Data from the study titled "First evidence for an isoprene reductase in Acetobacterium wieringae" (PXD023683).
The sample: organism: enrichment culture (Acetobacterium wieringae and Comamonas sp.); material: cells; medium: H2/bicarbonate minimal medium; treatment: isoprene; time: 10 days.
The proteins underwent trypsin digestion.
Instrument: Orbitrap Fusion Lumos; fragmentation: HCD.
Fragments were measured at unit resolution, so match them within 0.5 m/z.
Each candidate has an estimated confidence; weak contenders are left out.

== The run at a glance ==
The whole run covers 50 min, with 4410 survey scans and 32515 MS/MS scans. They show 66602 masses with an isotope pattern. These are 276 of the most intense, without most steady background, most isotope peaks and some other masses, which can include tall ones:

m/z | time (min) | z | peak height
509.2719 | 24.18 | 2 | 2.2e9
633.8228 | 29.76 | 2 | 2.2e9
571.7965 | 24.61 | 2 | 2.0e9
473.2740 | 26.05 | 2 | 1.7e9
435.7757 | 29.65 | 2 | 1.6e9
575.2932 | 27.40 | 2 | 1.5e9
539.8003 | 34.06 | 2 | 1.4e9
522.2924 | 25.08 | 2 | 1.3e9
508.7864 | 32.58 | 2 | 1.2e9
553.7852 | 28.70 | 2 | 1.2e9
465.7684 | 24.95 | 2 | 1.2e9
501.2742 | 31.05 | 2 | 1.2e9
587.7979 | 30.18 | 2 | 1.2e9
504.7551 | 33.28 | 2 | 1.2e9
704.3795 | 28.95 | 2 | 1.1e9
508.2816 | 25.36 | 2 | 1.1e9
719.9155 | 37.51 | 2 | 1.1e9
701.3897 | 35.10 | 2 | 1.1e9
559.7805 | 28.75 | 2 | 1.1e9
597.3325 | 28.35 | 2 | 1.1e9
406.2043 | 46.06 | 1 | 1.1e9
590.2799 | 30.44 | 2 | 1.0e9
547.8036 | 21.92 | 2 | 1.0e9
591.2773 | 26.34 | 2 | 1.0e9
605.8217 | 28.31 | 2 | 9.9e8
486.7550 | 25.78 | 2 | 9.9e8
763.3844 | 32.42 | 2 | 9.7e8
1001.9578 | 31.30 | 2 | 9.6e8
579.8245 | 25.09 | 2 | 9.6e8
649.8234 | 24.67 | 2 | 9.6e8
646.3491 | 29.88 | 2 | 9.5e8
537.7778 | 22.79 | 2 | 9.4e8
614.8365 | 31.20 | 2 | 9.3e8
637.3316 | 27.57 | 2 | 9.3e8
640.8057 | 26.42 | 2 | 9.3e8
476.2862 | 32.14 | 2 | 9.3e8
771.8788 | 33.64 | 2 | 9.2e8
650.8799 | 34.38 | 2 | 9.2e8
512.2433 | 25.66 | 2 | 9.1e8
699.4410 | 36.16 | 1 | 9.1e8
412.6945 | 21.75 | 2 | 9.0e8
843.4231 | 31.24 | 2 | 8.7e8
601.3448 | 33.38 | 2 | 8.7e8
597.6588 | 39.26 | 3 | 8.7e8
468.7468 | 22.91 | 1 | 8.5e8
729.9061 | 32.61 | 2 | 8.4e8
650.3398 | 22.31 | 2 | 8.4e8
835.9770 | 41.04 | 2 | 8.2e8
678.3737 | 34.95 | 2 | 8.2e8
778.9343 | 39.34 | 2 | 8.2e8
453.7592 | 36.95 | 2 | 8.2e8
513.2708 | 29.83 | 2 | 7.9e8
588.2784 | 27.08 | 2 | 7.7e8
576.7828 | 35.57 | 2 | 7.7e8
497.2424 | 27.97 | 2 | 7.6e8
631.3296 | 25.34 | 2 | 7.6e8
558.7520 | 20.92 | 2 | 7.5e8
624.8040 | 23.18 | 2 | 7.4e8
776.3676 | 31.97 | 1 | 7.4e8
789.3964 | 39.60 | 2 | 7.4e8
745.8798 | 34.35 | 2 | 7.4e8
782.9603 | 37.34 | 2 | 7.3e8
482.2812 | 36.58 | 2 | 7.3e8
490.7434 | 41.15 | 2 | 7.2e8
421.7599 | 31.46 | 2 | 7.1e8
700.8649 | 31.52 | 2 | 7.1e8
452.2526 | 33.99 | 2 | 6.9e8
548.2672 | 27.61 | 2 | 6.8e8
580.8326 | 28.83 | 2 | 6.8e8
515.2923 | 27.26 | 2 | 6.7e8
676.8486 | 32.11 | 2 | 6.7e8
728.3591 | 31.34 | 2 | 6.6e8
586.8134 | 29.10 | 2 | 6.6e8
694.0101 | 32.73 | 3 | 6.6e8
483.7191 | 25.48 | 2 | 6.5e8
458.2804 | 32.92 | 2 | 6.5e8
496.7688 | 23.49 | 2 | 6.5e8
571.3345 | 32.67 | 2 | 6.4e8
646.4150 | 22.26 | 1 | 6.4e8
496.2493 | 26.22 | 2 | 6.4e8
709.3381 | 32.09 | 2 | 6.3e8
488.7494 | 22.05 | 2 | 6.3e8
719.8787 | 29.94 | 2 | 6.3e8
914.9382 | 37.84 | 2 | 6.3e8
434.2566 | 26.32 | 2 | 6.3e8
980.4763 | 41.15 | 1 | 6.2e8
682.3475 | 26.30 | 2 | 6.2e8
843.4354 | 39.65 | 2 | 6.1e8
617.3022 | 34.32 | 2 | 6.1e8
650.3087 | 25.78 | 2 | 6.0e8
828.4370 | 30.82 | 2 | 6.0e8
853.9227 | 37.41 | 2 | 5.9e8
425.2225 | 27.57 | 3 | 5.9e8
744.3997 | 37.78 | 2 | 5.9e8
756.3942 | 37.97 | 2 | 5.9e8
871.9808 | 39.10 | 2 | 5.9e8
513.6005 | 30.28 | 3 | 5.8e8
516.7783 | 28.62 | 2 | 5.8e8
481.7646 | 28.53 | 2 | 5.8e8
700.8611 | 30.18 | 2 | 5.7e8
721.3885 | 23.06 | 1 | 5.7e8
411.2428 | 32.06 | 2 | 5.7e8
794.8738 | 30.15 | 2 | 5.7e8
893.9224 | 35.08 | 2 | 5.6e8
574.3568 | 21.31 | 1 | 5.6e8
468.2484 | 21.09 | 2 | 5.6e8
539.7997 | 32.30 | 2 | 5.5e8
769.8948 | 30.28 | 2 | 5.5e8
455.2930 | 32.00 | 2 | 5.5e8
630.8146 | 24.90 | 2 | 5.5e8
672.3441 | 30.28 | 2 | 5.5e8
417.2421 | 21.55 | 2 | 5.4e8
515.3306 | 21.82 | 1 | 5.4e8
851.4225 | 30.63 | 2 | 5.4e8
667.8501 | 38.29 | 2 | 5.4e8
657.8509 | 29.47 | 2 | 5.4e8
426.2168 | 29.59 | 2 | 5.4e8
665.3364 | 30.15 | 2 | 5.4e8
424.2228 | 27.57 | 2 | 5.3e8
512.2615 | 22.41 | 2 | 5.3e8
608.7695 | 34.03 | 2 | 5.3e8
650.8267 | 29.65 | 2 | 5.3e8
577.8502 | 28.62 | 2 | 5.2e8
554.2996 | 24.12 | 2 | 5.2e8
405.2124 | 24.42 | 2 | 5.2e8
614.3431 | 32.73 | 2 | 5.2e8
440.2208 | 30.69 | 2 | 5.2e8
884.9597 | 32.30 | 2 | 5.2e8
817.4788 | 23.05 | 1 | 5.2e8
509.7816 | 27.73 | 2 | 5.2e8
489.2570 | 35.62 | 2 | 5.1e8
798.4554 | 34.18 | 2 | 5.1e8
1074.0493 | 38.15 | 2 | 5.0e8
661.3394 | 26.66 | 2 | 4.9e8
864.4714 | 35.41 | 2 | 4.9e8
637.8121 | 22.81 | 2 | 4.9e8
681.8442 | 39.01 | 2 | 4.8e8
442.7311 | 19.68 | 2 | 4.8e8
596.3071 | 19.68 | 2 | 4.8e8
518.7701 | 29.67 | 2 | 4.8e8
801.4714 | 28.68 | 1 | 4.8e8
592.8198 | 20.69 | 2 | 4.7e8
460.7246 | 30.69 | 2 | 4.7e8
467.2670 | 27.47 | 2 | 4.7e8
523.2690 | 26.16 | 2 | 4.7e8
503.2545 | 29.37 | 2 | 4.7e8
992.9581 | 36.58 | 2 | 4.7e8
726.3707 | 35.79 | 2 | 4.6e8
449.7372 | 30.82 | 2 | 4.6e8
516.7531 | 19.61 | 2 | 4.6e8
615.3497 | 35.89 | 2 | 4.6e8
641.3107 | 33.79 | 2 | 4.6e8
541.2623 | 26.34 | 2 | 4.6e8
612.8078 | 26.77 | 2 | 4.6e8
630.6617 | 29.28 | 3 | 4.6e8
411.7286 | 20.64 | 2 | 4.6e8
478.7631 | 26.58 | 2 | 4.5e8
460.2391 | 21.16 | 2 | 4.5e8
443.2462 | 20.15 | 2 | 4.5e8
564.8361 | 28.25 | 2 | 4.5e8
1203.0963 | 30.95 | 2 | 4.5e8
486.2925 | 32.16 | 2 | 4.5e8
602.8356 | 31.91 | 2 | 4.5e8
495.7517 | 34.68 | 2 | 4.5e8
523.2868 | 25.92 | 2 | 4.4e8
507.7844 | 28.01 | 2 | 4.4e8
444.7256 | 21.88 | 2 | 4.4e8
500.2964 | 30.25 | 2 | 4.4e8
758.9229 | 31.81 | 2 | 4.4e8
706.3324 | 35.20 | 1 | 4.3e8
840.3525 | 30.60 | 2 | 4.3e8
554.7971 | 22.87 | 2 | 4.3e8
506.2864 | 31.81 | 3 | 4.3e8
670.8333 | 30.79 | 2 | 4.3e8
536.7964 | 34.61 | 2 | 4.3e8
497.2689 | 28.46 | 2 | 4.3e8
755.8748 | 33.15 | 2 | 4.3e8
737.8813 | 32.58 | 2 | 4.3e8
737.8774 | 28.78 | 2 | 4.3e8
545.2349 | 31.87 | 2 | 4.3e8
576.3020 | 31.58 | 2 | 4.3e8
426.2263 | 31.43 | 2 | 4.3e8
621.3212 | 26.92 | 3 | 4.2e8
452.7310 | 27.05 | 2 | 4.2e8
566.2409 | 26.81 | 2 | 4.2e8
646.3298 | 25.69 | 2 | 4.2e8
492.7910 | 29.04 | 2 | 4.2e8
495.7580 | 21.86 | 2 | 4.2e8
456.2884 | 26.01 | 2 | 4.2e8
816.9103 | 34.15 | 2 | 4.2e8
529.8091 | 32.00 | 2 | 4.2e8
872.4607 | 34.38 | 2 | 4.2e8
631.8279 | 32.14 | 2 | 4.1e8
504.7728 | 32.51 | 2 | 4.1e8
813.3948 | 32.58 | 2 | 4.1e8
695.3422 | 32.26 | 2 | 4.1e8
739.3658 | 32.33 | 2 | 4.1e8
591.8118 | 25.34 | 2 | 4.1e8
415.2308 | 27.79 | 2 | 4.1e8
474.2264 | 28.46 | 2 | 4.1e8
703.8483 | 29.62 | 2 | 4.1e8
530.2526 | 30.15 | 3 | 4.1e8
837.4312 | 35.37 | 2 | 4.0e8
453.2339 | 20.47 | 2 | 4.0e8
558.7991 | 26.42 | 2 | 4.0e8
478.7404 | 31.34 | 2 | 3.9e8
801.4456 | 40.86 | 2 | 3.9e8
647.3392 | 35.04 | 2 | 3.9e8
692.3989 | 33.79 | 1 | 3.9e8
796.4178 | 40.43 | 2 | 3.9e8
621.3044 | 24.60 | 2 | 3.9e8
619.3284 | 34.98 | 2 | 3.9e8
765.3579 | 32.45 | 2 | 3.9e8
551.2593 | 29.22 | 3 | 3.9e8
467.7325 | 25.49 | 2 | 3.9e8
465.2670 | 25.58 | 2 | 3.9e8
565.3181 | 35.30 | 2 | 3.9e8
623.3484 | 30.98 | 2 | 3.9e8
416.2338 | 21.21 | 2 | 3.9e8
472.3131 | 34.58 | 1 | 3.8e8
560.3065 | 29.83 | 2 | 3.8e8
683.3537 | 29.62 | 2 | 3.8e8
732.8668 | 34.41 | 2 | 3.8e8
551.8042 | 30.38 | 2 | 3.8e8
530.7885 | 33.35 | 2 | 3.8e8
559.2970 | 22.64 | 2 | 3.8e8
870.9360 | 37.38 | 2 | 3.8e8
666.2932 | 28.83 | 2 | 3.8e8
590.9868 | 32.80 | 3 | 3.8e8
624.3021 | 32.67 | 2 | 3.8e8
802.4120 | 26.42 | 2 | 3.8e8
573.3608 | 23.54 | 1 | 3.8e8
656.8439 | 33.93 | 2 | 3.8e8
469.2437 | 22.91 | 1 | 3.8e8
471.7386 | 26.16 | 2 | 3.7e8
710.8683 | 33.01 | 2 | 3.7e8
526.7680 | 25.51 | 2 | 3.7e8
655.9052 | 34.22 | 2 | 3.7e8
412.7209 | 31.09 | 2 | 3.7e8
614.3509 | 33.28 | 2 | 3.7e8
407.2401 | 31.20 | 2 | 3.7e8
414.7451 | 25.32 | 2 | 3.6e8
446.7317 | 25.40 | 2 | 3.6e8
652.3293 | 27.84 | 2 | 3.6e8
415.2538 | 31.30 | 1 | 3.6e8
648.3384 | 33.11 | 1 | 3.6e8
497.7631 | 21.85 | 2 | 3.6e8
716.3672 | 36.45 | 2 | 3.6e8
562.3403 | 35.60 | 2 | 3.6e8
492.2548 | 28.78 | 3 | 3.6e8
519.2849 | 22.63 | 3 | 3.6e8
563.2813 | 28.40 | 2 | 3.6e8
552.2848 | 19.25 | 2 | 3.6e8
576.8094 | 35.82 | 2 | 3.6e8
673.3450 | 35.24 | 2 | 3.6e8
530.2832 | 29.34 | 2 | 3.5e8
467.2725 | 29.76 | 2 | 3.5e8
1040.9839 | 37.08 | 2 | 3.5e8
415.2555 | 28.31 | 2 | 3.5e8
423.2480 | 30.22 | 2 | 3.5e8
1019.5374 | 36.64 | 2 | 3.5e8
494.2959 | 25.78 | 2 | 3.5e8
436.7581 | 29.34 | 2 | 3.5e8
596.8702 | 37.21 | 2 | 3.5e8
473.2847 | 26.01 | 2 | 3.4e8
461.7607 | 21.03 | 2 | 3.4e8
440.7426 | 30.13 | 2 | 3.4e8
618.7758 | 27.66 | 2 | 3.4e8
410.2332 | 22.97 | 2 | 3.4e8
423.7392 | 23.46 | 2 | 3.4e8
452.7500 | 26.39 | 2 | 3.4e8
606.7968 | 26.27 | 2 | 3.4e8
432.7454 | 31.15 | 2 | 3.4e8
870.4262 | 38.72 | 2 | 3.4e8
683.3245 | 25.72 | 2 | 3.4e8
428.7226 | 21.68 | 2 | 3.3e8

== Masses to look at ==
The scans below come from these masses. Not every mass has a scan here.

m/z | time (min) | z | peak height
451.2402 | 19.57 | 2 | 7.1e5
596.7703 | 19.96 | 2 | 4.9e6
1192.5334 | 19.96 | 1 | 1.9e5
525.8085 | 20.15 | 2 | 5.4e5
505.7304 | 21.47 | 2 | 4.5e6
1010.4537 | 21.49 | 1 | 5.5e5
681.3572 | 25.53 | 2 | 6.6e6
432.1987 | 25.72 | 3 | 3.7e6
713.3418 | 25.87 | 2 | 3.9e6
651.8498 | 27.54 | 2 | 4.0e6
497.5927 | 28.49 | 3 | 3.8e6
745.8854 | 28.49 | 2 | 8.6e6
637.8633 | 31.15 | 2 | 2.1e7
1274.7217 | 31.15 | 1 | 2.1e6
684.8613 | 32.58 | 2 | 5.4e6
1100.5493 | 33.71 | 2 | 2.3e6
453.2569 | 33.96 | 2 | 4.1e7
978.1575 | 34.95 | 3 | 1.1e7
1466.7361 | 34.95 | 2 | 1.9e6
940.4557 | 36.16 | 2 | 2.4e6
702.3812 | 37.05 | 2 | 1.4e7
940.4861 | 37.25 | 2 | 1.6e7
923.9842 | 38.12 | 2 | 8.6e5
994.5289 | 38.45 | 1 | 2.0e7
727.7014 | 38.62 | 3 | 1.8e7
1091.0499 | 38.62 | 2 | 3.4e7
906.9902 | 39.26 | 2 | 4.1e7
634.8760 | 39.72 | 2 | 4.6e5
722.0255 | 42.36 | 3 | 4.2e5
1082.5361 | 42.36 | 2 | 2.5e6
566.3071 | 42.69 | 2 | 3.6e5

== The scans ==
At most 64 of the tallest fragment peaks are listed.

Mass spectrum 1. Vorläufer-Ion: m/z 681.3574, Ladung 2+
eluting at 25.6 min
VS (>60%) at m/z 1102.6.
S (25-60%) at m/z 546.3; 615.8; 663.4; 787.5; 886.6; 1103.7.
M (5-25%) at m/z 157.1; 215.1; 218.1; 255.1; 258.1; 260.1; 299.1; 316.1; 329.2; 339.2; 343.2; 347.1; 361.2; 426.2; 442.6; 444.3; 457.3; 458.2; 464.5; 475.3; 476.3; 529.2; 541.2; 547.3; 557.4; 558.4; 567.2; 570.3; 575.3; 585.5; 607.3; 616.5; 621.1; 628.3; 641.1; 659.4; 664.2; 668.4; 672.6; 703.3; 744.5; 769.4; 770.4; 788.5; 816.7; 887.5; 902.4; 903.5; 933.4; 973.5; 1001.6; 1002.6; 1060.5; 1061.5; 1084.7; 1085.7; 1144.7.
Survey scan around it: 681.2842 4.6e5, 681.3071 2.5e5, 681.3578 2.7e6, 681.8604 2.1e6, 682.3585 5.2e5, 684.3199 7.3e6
Assignments: [(218.1, "y2"), (347.1, "y3"), (475.3, "y4"), (546.3, "y5"), (659.4, "y6"), (787.5, "y7"), (886.6, "y8"), (1001.6, "y9"), (1102.6, "y10"), (615.8, "y11++"), (260.1, "b2"), (361.2, "b3"), (476.3, "b4"), (575.3, "b5"), (703.3, "b6"), (887.5, "b8"), (1144.7, "b10"), (329.2, "y3-H2O"), (457.3, "y4-H2O"), (529.2, "y5-NH3"), (769.4, "y7-H2O"), (770.4, "y7-NH3"), (1084.7, "y10-H2O"), (343.2, "b3-H2O"), (557.4, "b5-H2O"), (672.6, "prec-H2O++"), (1002.6, "y9 13C"), (1085.7, "y10-H2O 13C"), (1103.7, "y10 13C")]
Suggested sequence: MKTDVQIAQEAK (confidence 0.99)

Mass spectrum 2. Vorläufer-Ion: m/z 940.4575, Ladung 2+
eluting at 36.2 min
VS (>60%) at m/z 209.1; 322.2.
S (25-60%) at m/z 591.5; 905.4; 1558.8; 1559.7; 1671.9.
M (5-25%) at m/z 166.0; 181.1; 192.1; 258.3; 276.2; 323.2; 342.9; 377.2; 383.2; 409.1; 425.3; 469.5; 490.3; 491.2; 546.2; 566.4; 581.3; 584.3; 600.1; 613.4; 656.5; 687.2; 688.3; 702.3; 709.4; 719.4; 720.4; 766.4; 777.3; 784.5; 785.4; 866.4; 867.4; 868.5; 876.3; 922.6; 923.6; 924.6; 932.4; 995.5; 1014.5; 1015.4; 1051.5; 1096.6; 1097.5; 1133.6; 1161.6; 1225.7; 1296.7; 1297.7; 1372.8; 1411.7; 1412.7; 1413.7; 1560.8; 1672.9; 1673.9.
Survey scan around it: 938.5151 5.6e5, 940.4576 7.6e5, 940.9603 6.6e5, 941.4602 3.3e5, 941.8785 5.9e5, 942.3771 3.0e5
Assignments: [(276.2, "y2"), (377.2, "y3"), (490.3, "y4"), (591.5, "y5"), (719.4, "y6"), (866.4, "y7"), (995.5, "y8"), (1096.6, "y9"), (1225.7, "y10"), (613.4, "y10++"), (1296.7, "y11"), (1411.7, "y12"), (1558.8, "y13"), (1671.9, "y14"), (209.1, "b2"), (322.2, "b3"), (469.5, "b4"), (584.3, "b5"), (784.5, "b7"), (1014.5, "b9"), (1161.6, "b10"), (581.3, "b10++"), (566.4, "b5-H2O"), (766.4, "b7-H2O"), (1372.8, "b12-H2O"), (181.1, "a2"), (1133.6, "a10"), (1297.7, "y11 13C"), (1412.7, "y12 13C"), (1559.7, "y13 13C"), (1672.9, "y14 13C")]
Suggested sequence: AHLFDAETEFQTLTEK (confidence 0.99)

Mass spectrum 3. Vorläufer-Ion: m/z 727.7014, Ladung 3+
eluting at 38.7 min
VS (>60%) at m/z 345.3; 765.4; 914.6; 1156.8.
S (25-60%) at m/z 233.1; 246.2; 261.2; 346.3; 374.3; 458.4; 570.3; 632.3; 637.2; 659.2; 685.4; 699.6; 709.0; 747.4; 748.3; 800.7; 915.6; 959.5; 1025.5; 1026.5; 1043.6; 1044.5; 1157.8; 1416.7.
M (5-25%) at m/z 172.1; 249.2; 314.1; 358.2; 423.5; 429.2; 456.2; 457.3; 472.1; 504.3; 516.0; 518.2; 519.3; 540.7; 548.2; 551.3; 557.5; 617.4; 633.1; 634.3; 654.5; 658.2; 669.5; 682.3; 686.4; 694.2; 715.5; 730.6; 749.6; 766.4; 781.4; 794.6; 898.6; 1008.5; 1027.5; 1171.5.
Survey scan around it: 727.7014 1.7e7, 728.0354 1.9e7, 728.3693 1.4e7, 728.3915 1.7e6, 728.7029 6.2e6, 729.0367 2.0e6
Assignments: [(246.2, "y2"), (345.3, "y3"), (458.4, "y4"), (557.5, "y5"), (685.4, "y6"), (800.7, "y7"), (914.6, "y8"), (1043.6, "y9"), (1156.8, "y10"), (1416.7, "y12"), (709.0, "y12++"), (694.2, "b6"), (765.4, "b7"), (1025.5, "b9"), (634.3, "b11++"), (429.2, "b4-NH3"), (747.4, "b7-H2O"), (1008.5, "b9-NH3"), (504.3, "b9-H2O++"), (959.5, "b17-H2O++"), (172.1, "a2"), (766.4, "b7 13C"), (915.6, "y8 13C"), (1044.5, "y9 13C"), (1157.8, "y10 13C")]
Suggested sequence: QAMDFTAPYLENDQVIVVK (confidence 0.99)

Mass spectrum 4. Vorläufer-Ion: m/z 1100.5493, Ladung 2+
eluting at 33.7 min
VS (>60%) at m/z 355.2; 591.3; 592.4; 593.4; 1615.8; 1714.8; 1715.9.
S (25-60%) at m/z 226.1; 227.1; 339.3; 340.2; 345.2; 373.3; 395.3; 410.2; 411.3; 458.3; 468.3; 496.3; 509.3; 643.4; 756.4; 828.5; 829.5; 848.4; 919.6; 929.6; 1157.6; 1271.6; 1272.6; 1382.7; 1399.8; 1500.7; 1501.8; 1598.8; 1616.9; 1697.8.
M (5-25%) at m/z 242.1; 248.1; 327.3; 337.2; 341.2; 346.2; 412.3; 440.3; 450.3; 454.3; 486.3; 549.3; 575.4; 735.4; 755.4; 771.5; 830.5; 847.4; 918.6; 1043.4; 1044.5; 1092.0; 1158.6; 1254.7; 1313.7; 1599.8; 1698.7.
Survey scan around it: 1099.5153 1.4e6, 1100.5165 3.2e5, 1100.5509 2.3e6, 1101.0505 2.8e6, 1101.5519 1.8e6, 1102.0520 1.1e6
Assignments: [(248.1, "y2"), (395.3, "y3"), (496.3, "y4"), (643.4, "y5"), (771.5, "y6"), (828.5, "y7"), (1043.4, "y9"), (1157.6, "y10"), (1271.6, "y11"), (1399.8, "y12"), (1500.7, "y13"), (1615.8, "y14"), (1714.8, "y15"), (373.3, "b4"), (486.3, "b5"), (1382.7, "y12-NH3"), (1697.8, "y15-NH3"), (355.2, "b4-H2O"), (468.3, "b5-H2O"), (458.3, "a5"), (929.6, "y8 or b9"), (1254.7, "b12-NH3 or y11-NH3"), (829.5, "y7 13C"), (1044.5, "y9 13C"), (1158.6, "y10 13C"), (1272.6, "y11 13C"), (1501.8, "y13 13C"), (1616.9, "y14 13C"), (1698.7, "y15-NH3 13C"), (1715.9, "y15 13C")]
Suggested sequence: LGTTIVDTQNNNTGQFTFTK (confidence 0.99)

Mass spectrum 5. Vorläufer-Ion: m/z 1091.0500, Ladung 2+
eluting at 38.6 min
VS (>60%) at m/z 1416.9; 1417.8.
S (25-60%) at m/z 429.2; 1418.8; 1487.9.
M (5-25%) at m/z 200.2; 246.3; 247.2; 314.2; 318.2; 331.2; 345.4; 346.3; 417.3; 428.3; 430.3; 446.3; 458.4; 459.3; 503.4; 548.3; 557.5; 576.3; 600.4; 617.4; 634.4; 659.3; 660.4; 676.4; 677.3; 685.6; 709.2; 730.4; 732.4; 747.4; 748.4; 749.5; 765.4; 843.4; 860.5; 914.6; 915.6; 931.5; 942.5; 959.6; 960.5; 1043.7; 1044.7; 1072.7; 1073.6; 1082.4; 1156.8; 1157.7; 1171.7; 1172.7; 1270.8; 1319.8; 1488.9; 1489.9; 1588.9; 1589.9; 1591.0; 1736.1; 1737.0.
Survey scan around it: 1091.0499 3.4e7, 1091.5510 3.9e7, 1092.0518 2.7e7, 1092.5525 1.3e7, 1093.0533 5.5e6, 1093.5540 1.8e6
Same neutral mass as scan 3, in a different charge state and at about the same time. Shared peaks include scan 3's y4, y5, y6, y8, y9, y10, y12 and y12++.
Assignments: [(246.3, "y2"), (345.4, "y3"), (458.4, "y4"), (557.5, "y5"), (685.6, "y6"), (914.6, "y8"), (1043.7, "y9"), (1156.8, "y10"), (1319.8, "y11"), (1416.9, "y12"), (709.2, "y12++"), (1487.9, "y13"), (1588.9, "y14"), (1736.1, "y15"), (200.2, "b2"), (331.2, "b3"), (446.3, "b4"), (765.4, "b7"), (314.2, "b3-NH3"), (428.3, "b4-H2O"), (429.2, "b4-NH3"), (576.3, "b5-NH3"), (676.4, "b6-H2O"), (677.3, "b6-NH3"), (747.4, "b7-H2O"), (430.3, "b4-NH3 13C"), (915.6, "y8 13C"), (1044.7, "y9 13C"), (1157.7, "y10 13C"), (1417.8, "y12 13C"), (1488.9, "y13 13C"), (1589.9, "y14 13C"), (1737.0, "y15 13C")]
Suggested sequence: QAMDFTAPYLENDQVIVVK (confidence 0.99)

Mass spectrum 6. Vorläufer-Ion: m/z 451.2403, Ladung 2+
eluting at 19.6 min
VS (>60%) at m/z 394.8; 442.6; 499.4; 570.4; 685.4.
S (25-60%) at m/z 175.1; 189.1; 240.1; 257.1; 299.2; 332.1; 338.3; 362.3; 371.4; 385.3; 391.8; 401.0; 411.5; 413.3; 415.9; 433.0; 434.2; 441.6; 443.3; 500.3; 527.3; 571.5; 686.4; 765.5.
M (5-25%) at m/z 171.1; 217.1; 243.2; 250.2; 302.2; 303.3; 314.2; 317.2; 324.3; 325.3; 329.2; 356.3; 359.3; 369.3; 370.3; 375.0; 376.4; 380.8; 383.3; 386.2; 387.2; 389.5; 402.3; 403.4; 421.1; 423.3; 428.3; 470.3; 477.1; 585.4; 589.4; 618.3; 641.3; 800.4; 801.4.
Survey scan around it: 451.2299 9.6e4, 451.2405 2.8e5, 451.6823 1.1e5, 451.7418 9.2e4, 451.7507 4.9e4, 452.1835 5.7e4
Assignments: [(175.1, "y1"), (303.3, "y2"), (402.3, "y3"), (499.4, "y4"), (250.2, "y4++"), (570.4, "y5"), (685.4, "y6"), (800.4, "y7"), (401.0, "y7++"), (217.1, "b2"), (332.1, "b3"), (314.2, "b3-H2O"), (189.1, "a2"), (442.6, "prec-H2O++"), (571.5, "y5 13C"), (686.4, "y6 13C")]
Suggested sequence: TDDAPVKR (confidence 0.99)

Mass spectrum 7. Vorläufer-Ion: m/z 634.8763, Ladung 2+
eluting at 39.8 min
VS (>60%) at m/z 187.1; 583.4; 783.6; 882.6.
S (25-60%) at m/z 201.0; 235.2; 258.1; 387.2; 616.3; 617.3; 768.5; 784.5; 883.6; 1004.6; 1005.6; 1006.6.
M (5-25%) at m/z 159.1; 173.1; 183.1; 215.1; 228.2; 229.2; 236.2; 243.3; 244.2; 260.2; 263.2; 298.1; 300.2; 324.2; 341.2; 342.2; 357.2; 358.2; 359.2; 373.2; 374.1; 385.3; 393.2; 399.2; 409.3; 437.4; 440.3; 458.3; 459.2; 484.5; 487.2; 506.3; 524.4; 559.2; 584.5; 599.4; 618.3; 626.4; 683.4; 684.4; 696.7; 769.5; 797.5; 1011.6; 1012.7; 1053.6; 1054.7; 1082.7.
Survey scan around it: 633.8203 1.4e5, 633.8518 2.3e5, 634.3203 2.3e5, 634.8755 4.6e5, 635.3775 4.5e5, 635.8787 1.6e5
Assignments: [(260.2, "y2"), (373.2, "y3"), (583.4, "y5"), (696.7, "y6"), (783.6, "y7"), (882.6, "y8"), (1011.6, "y9"), (1082.7, "y10"), (187.1, "b2"), (258.1, "b3"), (387.2, "b4"), (159.1, "a2"), (458.3, "a5"), (584.5, "y5 13C"), (784.5, "y7 13C"), (883.6, "y8 13C"), (1012.7, "y9 13C")]
Suggested sequence: GEAEVSLPLLLK (confidence 0.99)

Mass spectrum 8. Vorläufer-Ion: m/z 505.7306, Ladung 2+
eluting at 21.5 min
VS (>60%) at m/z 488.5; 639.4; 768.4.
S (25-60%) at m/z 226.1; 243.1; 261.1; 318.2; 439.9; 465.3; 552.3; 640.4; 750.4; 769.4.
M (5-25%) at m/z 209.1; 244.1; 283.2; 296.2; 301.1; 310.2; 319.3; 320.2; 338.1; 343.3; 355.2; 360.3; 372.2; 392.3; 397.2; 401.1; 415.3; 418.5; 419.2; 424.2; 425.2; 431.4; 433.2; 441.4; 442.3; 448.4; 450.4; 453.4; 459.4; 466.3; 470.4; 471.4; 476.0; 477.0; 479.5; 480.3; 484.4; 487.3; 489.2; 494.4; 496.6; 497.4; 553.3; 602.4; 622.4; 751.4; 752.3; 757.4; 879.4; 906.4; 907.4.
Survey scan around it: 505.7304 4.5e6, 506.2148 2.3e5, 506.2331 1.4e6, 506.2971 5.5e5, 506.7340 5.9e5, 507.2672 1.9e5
Assignments: [(261.1, "y2"), (318.2, "y3"), (465.3, "y4"), (552.3, "y5"), (639.4, "y6"), (320.2, "y6++"), (768.4, "y7"), (243.1, "b2"), (372.2, "b3"), (459.4, "b4"), (750.4, "b7"), (622.4, "y6-NH3"), (879.4, "y8-NH3"), (226.1, "b2-NH3"), (355.2, "b3-NH3"), (466.3, "y4 13C"), (553.3, "y5 13C"), (640.4, "y6 13C"), (769.4, "y7 13C")]
Suggested sequence: NQESSFGNK (confidence 0.99)

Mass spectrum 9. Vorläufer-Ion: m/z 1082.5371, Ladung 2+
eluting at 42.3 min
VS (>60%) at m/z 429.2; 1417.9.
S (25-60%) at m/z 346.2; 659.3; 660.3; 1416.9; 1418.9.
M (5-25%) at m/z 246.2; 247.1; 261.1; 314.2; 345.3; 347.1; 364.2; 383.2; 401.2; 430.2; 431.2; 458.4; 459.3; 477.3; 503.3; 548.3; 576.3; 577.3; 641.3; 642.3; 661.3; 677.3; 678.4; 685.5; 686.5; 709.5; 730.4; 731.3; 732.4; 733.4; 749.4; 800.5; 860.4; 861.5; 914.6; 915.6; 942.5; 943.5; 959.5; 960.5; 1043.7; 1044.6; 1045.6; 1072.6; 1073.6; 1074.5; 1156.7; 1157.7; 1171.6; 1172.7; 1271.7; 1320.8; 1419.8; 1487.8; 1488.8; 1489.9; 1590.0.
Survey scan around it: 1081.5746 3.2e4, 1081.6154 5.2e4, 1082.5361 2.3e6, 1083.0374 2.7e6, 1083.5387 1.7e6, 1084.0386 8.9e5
Relative to scan 3, this peptide measures about 17.02 Da lighter. The peaks in common include scan 3's y3, y4, y6, y7, y8, y9, y10 and y12. Shifted by that mass: that scan's b6 to 677.3.
Assignments: [(246.2, "y2"), (345.3, "y3"), (458.4, "y4"), (685.5, "y6"), (800.5, "y7"), (914.6, "y8"), (1043.7, "y9"), (1156.7, "y10"), (1416.9, "y12"), (1487.8, "y13"), (314.2, "b3"), (429.2, "b4"), (576.3, "b5"), (677.3, "b6"), (659.3, "b6-H2O"), (730.4, "b7-H2O"), (401.2, "a4"), (548.3, "a5"), (1073.6, "prec-H2O++"), (430.2, "b4 13C"), (577.3, "b5 13C")]
Suggested sequence: [Gln->pyro-Glu]-QAMDFTAPYLENDQVIVVK (confidence 0.99)

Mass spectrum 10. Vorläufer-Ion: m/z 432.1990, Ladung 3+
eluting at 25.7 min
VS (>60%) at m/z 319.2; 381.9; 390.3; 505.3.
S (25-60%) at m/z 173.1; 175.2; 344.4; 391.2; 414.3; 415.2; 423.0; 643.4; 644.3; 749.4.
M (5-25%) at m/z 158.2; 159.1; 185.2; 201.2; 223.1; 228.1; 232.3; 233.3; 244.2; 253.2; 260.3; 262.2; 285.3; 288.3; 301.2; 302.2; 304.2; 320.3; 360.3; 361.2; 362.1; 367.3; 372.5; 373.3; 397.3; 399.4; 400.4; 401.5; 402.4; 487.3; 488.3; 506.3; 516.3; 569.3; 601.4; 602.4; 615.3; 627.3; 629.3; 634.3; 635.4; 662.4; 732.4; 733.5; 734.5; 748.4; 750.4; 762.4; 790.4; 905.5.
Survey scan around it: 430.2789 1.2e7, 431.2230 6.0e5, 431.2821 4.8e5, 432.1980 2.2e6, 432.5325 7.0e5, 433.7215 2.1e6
Assignments: [(175.2, "y1"), (232.3, "y2"), (319.2, "y3"), (390.3, "y4"), (505.3, "y5"), (253.2, "y5++"), (414.3, "b3"), (643.4, "b6"), (790.4, "b7"), (905.5, "b8"), (158.2, "y1-NH3"), (301.2, "y3-H2O"), (302.2, "y3-NH3"), (373.3, "y4-NH3"), (487.3, "y5-H2O"), (488.3, "y5-NH3"), (391.2, "y4 13C"), (506.3, "y5 13C")]
Suggested sequence: YLHDGGFDASGR (confidence 0.99)

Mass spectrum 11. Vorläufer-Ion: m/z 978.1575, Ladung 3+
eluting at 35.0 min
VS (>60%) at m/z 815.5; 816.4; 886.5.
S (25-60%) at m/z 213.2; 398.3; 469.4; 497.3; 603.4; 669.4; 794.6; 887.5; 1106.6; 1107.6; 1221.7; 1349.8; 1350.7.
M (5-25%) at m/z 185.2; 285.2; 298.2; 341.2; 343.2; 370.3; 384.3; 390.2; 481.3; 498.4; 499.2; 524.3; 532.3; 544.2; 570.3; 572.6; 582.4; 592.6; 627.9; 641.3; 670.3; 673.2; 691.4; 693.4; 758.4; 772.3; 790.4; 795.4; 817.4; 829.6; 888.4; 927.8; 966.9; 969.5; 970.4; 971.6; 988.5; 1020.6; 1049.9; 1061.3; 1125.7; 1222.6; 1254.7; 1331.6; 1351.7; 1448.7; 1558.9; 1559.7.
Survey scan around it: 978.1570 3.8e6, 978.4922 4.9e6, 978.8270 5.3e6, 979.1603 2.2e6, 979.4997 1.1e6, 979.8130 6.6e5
Assignments: [(532.3, "y6"), (603.4, "y7"), (815.5, "y9"), (886.5, "y10"), (1106.6, "y12"), (1221.7, "y13"), (1349.8, "y15"), (1448.7, "y16"), (213.2, "b2"), (497.3, "b6"), (693.4, "b8"), (794.6, "b9"), (1020.6, "b11"), (1254.7, "b13"), (370.3, "y4-H2O"), (185.2, "a2"), (498.4, "b6 13C"), (795.4, "b9 13C"), (887.5, "y10 13C"), (1107.6, "y12 13C"), (1222.6, "y13 13C"), (1350.7, "y15 13C")]
Suggested sequence: VIVGGAPVTPEYATEVGADGYAPDAGSAAVK (confidence 0.99)

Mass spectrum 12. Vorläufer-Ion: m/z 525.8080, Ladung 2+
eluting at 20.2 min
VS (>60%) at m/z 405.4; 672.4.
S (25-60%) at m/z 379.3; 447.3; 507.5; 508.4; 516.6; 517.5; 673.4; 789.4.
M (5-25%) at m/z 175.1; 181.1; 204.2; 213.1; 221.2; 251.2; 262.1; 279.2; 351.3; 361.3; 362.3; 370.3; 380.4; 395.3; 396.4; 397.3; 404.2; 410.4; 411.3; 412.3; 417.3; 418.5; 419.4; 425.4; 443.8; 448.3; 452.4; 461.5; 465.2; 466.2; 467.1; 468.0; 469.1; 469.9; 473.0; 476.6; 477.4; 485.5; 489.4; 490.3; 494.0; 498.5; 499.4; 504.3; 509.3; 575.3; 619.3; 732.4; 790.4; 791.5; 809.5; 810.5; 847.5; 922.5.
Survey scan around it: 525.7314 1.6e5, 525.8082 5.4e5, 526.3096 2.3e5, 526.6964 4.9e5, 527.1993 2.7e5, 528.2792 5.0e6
Assignments: [(204.2, "y2"), (417.3, "y4"), (575.3, "y6"), (672.4, "y7"), (809.5, "y8"), (405.4, "y8++"), (922.5, "y9"), (379.3, "b3"), (847.5, "b8"), (279.2, "y6-H2O++"), (361.3, "b3-H2O"), (351.3, "a3"), (516.6, "prec-H2O++"), (673.4, "y7 13C"), (810.5, "y8 13C")]
Suggested sequence: KIHPGTNVGK (confidence 0.99)

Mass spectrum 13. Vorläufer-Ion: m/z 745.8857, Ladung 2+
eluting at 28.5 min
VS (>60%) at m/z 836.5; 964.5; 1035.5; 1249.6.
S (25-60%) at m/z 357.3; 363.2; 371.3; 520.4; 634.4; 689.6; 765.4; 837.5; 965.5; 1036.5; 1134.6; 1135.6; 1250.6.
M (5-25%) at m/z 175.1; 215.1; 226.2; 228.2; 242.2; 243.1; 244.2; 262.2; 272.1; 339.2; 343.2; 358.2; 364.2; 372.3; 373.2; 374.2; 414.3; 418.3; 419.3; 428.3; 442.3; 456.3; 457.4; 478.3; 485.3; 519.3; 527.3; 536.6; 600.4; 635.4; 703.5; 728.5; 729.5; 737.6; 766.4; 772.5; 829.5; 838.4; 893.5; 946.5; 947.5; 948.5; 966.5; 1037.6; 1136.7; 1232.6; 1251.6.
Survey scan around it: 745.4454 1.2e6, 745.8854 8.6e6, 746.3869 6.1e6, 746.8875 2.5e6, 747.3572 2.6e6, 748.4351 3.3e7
Assignments: [(175.1, "y1"), (262.2, "y2"), (363.2, "y3"), (478.3, "y4"), (634.4, "y6"), (765.4, "y7"), (836.5, "y8"), (964.5, "y9"), (1035.5, "y10"), (1134.6, "y11"), (1249.6, "y12"), (689.6, "y13++"), (242.2, "b2"), (357.3, "b3"), (456.3, "b4"), (527.3, "b5"), (244.2, "y2-H2O"), (1232.6, "y12-NH3"), (339.2, "b3-H2O"), (428.3, "a4"), (829.5, "a8"), (358.2, "b3 13C"), (364.2, "y3 13C"), (635.4, "y6 13C"), (766.4, "y7 13C"), (837.5, "y8 13C"), (965.5, "y9 13C"), (1036.5, "y10 13C"), (1135.6, "y11 13C"), (1250.6, "y12 13C")]
Suggested sequence: LKDVAQAMGVDTSR (confidence 0.99)

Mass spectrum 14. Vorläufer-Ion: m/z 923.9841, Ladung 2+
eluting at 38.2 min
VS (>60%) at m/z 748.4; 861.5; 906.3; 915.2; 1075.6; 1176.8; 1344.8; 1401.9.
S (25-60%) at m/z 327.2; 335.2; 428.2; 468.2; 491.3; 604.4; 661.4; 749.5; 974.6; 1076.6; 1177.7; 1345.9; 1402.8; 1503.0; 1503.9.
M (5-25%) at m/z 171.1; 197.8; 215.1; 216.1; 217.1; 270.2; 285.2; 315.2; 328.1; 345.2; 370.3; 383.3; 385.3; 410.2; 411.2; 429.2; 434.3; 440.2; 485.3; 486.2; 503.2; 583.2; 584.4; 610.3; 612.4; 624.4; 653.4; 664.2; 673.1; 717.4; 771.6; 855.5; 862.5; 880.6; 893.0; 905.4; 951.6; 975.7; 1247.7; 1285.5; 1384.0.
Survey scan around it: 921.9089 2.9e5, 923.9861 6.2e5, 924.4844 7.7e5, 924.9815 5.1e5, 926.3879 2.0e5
Assignments: [(335.2, "y3"), (434.3, "y4"), (491.3, "y5"), (604.4, "y6"), (661.4, "y7"), (748.4, "y8"), (861.5, "y9"), (974.6, "y10"), (1075.6, "y11"), (1176.8, "y12"), (1247.7, "y13"), (624.4, "y13++"), (1344.8, "y14"), (673.1, "y14++"), (1401.9, "y15"), (1503.0, "y16"), (216.1, "b2"), (345.2, "b3"), (503.2, "b5"), (327.2, "b3-H2O"), (428.2, "b4-H2O"), (485.3, "b5-H2O"), (486.2, "b5-NH3"), (583.2, "b6-NH3"), (653.4, "b7-H2O"), (855.5, "b9-H2O"), (915.2, "prec-H2O++"), (749.5, "y8 13C"), (862.5, "y9 13C"), (975.7, "y10 13C"), (1076.6, "y11 13C"), (1177.7, "y12 13C"), (1345.9, "y14 13C"), (1402.8, "y15 13C"), (1503.9, "y16 13C")]
Suggested sequence: QSETGPATTIISGLGVGMK (confidence 0.99)

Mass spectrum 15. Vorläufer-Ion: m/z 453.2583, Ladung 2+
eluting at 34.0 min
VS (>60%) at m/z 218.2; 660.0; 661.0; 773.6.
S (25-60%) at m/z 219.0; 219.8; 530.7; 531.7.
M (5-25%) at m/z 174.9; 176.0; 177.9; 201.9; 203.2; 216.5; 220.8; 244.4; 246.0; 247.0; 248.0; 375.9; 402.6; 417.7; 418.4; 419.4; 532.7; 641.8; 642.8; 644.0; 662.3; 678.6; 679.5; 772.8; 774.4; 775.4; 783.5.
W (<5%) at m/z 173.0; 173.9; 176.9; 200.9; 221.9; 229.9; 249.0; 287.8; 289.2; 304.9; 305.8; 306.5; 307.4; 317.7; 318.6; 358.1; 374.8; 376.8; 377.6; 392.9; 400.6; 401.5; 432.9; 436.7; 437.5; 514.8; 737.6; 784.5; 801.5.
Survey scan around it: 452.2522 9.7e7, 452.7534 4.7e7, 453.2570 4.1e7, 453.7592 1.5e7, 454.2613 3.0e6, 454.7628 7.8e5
Assignments: [(174.9, "y1"), (200.9, "b2-H2O")]
Suggested sequence: MSRRISR (confidence 0.30); MSRRLSR (confidence 0.30); anything else (confidence 0.40)

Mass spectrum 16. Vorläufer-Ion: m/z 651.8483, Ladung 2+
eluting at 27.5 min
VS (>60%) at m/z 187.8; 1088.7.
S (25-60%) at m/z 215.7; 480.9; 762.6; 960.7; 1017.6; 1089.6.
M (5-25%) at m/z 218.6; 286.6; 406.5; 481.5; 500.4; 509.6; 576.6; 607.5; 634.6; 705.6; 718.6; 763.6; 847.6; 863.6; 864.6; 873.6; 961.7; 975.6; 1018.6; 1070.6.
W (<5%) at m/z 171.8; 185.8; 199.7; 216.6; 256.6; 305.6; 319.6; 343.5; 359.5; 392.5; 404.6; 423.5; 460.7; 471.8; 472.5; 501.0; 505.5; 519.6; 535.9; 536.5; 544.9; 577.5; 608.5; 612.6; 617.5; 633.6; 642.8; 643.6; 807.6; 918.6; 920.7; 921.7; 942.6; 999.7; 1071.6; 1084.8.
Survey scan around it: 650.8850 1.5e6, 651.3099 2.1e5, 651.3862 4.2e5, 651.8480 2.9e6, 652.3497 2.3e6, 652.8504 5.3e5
Assignments: [(406.5, "y4"), (519.6, "y5"), (576.6, "y6"), (705.6, "y7"), (762.6, "y8"), (863.6, "y9"), (960.7, "y10"), (480.9, "y10++"), (1017.6, "y11"), (509.6, "y11++"), (1088.7, "y12"), (942.6, "y10-H2O"), (999.7, "y11-H2O"), (577.5, "y6 13C"), (763.6, "y8 13C"), (864.6, "y9 13C"), (961.7, "y10 13C"), (1018.6, "y11 13C"), (1089.6, "y12 13C")]
Suggested sequence: TIAGPTGEGLTSAK (confidence 0.99)

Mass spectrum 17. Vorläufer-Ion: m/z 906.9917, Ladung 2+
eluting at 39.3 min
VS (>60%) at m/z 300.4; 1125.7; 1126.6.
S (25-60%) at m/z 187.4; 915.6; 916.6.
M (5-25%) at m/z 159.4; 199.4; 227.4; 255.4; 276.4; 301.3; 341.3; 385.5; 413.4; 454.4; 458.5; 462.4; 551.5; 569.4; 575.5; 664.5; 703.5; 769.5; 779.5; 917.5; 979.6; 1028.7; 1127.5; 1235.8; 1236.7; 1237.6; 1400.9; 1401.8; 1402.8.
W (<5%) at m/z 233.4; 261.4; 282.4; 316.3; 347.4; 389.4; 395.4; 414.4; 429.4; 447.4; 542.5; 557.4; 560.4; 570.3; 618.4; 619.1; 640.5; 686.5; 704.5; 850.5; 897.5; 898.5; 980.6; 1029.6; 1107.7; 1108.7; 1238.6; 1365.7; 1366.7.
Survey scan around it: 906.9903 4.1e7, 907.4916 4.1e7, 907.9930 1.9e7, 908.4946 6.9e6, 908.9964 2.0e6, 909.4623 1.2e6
Assignments: [(276.4, "y2"), (347.4, "y3"), (462.4, "y4"), (575.5, "y5"), (703.5, "y6"), (915.6, "y8"), (458.5, "y8++"), (1028.7, "y9"), (1125.7, "y10"), (1400.9, "y12"), (187.4, "b2"), (300.4, "b3"), (413.4, "b4"), (560.4, "b5"), (557.4, "y5-H2O"), (686.5, "y6-NH3"), (897.5, "y8-H2O"), (1107.7, "y10-H2O"), (1235.8, "y11-H2O"), (282.4, "b3-H2O"), (395.4, "b4-H2O"), (542.5, "b5-H2O"), (159.4, "a2"), (385.5, "a4"), (414.4, "b4 13C"), (704.5, "y6 13C"), (916.6, "y8 13C"), (1029.6, "y9 13C"), (1126.6, "y10 13C"), (1401.8, "y12 13C")]
Suggested sequence: SVLIFQPLPDQIDAEK (confidence 0.99)

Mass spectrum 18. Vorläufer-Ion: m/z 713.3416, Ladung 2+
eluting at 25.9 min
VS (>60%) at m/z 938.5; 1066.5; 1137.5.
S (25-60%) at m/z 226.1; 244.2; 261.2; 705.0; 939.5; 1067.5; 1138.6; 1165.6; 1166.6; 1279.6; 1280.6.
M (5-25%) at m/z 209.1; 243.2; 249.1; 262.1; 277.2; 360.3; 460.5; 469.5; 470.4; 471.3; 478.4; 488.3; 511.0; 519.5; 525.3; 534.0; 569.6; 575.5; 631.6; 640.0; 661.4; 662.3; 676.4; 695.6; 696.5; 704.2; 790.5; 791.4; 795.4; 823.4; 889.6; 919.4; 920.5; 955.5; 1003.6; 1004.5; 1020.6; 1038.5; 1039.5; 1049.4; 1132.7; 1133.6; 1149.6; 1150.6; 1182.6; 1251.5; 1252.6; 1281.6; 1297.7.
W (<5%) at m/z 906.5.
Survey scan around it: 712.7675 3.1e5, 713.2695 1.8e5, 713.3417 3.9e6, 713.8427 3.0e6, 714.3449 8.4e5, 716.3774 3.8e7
Assignments: [(261.2, "y2"), (360.3, "y3"), (488.3, "y4"), (906.5, "y7"), (1020.6, "y8"), (511.0, "y8++"), (1149.6, "y9"), (575.5, "y9++"), (640.0, "y10++"), (277.2, "b2"), (676.4, "b5"), (823.4, "b6"), (938.5, "b7"), (1066.5, "b8"), (534.0, "b8++"), (1165.6, "b9"), (1279.6, "b10"), (243.2, "y2-H2O"), (244.2, "y2-NH3"), (889.6, "y7-NH3"), (1003.6, "y8-NH3"), (1132.7, "y9-NH3"), (920.5, "b7-H2O"), (1049.4, "b8-NH3"), (249.1, "a2"), (795.4, "a6"), (1038.5, "a8"), (1251.5, "a10"), (704.2, "prec-H2O++"), (939.5, "b7 13C"), (1004.5, "y8-NH3 13C"), (1067.5, "b8 13C"), (1133.6, "y9-NH3 13C"), (1150.6, "y9 13C"), (1166.6, "b9 13C")]
Suggested sequence: FEENRFDQVNK (confidence 0.99)

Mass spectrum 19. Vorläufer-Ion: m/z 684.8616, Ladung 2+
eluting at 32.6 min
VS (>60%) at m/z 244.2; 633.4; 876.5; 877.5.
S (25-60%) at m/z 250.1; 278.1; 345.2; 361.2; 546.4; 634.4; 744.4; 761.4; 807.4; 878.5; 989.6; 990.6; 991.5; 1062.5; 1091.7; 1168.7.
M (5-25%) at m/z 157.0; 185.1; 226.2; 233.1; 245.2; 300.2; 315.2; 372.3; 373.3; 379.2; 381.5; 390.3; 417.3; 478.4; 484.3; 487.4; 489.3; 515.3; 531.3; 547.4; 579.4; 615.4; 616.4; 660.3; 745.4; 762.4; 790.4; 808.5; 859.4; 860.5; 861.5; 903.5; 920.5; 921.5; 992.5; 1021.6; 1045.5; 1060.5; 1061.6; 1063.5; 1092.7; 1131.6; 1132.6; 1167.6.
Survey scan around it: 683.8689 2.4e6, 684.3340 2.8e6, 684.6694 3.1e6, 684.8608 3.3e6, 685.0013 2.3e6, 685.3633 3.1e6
Assignments: [(244.2, "y2"), (315.2, "y3"), (478.4, "y4"), (579.4, "y5"), (877.5, "y8"), (990.6, "y9"), (1091.7, "y10"), (546.4, "y10++"), (278.1, "b2"), (379.2, "b3"), (790.4, "b7"), (226.2, "y2-H2O"), (859.4, "y8-H2O"), (361.2, "b3-H2O"), (531.3, "b5-H2O"), (660.3, "b6-NH3"), (250.1, "a2"), (878.5, "y8 13C"), (1092.7, "y10 13C")]
Suggested sequence: NYTLGQITYAPK (confidence 0.99)

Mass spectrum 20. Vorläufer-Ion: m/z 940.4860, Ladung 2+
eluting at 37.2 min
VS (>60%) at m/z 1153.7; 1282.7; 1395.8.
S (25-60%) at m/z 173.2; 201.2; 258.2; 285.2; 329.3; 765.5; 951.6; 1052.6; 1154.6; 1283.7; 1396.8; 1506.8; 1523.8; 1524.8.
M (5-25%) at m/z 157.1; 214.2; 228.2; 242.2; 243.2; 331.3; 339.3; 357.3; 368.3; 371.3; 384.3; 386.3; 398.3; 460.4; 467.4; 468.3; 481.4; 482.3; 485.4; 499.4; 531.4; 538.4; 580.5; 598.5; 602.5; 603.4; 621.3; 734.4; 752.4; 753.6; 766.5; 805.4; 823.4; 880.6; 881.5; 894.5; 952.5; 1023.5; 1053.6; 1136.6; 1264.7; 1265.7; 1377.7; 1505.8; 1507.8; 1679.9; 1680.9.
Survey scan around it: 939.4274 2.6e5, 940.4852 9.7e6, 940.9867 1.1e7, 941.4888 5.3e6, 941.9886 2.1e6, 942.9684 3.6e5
Assignments: [(331.3, "y3"), (460.4, "y4"), (531.4, "y5"), (602.5, "y6"), (765.5, "y7"), (880.6, "y8"), (951.6, "y9"), (1052.6, "y10"), (1153.7, "y11"), (1282.7, "y12"), (1395.8, "y13"), (1523.8, "y14"), (1679.9, "y16"), (201.2, "b2"), (258.2, "b3"), (357.3, "b4"), (485.4, "b5"), (598.5, "b6"), (242.2, "y2-H2O"), (243.2, "y2-NH3"), (1136.6, "y11-NH3"), (1264.7, "y12-H2O"), (1377.7, "y13-H2O"), (1505.8, "y14-H2O"), (1506.8, "y14-NH3"), (753.6, "y14-H2O++"), (339.3, "b4-H2O"), (467.4, "b5-H2O"), (580.5, "b6-H2O"), (173.2, "a2"), (329.3, "a4"), (603.4, "y6 13C"), (766.5, "y7 13C"), (881.5, "y8 13C"), (952.5, "y9 13C"), (1053.6, "y10 13C"), (1154.6, "y11 13C"), (1283.7, "y12 13C"), (1396.8, "y13 13C"), (1507.8, "y14-NH3 13C"), (1524.8, "y14 13C"), (1680.9, "y16 13C")]
Suggested sequence: TVGVQIETTADYAAEALK (confidence 0.99)

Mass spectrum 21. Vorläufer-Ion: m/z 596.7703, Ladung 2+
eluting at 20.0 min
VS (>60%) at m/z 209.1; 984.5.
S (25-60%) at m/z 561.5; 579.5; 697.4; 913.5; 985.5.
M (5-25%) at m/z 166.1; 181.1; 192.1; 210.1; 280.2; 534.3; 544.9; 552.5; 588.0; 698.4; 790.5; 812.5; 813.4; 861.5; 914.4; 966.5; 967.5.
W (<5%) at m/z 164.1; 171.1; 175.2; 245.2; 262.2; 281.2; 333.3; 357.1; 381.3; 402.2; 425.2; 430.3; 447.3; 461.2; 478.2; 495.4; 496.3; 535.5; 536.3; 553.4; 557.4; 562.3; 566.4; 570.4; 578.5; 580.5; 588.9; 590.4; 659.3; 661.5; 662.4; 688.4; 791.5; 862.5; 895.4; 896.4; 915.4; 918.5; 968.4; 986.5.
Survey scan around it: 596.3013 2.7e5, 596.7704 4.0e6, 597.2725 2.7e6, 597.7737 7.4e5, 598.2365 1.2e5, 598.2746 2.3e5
Assignments: [(175.2, "y1"), (333.3, "y3"), (447.3, "y4"), (534.3, "y5"), (697.4, "y6"), (812.5, "y7"), (913.5, "y8"), (984.5, "y9"), (561.5, "y10++"), (209.1, "b2"), (280.2, "b3"), (381.3, "b4"), (496.3, "b5"), (659.3, "b6"), (895.4, "y8-H2O"), (966.5, "y9-H2O"), (552.5, "y10-H2O++"), (192.1, "b2-NH3"), (181.1, "a2"), (588.0, "prec-H2O++"), (535.5, "y5 13C"), (698.4, "y6 13C"), (813.4, "y7 13C"), (985.5, "y9 13C")]
Suggested sequence: AHATDYSNASR (confidence 0.99)

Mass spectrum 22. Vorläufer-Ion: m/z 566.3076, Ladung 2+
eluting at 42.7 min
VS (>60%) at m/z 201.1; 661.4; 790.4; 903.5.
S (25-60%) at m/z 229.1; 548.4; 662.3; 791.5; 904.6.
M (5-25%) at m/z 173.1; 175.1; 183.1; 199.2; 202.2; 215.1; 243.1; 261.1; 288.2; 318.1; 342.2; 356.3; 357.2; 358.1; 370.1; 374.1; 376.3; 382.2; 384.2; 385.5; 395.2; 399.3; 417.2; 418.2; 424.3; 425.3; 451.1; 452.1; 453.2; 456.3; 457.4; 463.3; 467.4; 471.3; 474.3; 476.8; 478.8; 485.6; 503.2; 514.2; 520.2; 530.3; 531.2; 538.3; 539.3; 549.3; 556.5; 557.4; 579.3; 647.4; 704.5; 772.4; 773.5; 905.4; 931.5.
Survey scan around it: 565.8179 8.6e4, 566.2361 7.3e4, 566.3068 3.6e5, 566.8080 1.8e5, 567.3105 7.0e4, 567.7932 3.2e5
Assignments: [(175.1, "y1"), (288.2, "y2"), (417.2, "y3"), (548.4, "y4"), (661.4, "y5"), (790.4, "y6"), (903.5, "y7"), (229.1, "b2"), (342.2, "b3"), (471.3, "b4"), (399.3, "y3-H2O"), (530.3, "y4-H2O"), (772.4, "y6-H2O"), (453.2, "b4-H2O"), (201.1, "a2"), (557.4, "prec-H2O++"), (549.3, "y4 13C"), (662.3, "y5 13C"), (773.5, "y6-H2O 13C"), (791.5, "y6 13C"), (904.6, "y7 13C")]
Suggested sequence: DLLELMEIR (confidence 0.99)

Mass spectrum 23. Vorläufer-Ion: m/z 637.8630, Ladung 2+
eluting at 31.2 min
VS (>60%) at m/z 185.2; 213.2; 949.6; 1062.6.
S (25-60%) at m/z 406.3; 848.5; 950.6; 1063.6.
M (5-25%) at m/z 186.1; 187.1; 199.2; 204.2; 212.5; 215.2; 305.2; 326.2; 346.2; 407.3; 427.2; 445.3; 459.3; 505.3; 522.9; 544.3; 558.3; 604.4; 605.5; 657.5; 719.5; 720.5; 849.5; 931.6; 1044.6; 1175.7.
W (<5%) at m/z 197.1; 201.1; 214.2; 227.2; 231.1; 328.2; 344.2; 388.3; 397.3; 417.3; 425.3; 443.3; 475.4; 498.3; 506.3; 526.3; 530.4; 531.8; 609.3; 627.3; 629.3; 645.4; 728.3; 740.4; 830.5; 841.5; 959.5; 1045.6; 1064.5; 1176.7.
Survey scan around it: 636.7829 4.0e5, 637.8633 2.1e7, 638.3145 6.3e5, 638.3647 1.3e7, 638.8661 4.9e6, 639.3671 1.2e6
Assignments: [(204.2, "y2"), (305.2, "y3"), (406.3, "y4"), (505.3, "y5"), (604.4, "y6"), (719.5, "y7"), (848.5, "y8"), (949.6, "y9"), (475.4, "y9++"), (1062.6, "y10"), (531.8, "y10++"), (1175.7, "y11"), (213.2, "b2"), (326.2, "b3"), (427.2, "b4"), (388.3, "y4-H2O"), (830.5, "y8-H2O"), (931.6, "y9-H2O"), (1044.6, "y10-H2O"), (185.2, "a2"), (841.5, "a8"), (407.3, "y4 13C"), (506.3, "y5 13C"), (605.5, "y6 13C"), (720.5, "y7 13C"), (849.5, "y8 13C"), (950.6, "y9 13C"), (1063.6, "y10 13C"), (1176.7, "y11 13C")]
Suggested sequence: VIITEDVVTTGK (confidence 0.99)

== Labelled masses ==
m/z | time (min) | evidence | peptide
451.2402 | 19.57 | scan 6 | TDDAPVKR
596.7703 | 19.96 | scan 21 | AHATDYSNASR
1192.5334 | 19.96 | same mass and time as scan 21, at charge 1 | AHATDYSNASR
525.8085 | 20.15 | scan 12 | KIHPGTNVGK
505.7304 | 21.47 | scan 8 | NQESSFGNK
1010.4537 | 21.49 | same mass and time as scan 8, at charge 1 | NQESSFGNK
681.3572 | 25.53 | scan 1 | MKTDVQIAQEAK
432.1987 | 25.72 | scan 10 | YLHDGGFDASGR
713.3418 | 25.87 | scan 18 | FEENRFDQVNK
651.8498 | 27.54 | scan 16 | TIAGPTGEGLTSAK
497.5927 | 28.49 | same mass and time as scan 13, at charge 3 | LKDVAQAMGVDTSR
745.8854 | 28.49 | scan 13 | LKDVAQAMGVDTSR
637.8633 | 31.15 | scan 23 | VIITEDVVTTGK
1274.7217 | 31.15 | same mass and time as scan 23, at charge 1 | VIITEDVVTTGK
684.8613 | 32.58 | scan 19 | NYTLGQITYAPK
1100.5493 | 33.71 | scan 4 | LGTTIVDTQNNNTGQFTFTK
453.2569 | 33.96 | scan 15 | MSRRISR (only a guess)
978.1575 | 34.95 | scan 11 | VIVGGAPVTPEYATEVGADGYAPDAGSAAVK
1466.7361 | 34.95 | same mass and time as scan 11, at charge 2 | VIVGGAPVTPEYATEVGADGYAPDAGSAAVK
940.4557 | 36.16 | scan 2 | AHLFDAETEFQTLTEK
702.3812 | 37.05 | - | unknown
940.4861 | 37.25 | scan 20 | TVGVQIETTADYAAEALK
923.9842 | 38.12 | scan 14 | QSETGPATTIISGLGVGMK
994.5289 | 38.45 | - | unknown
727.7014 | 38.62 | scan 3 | QAMDFTAPYLENDQVIVVK
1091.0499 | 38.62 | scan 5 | QAMDFTAPYLENDQVIVVK
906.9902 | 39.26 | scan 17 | SVLIFQPLPDQIDAEK
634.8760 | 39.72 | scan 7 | GEAEVSLPLLLK
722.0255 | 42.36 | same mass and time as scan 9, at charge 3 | [Gln->pyro-Glu]-QAMDFTAPYLENDQVIVVK
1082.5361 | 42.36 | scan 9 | [Gln->pyro-Glu]-QAMDFTAPYLENDQVIVVK
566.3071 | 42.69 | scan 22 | DLLELMEIR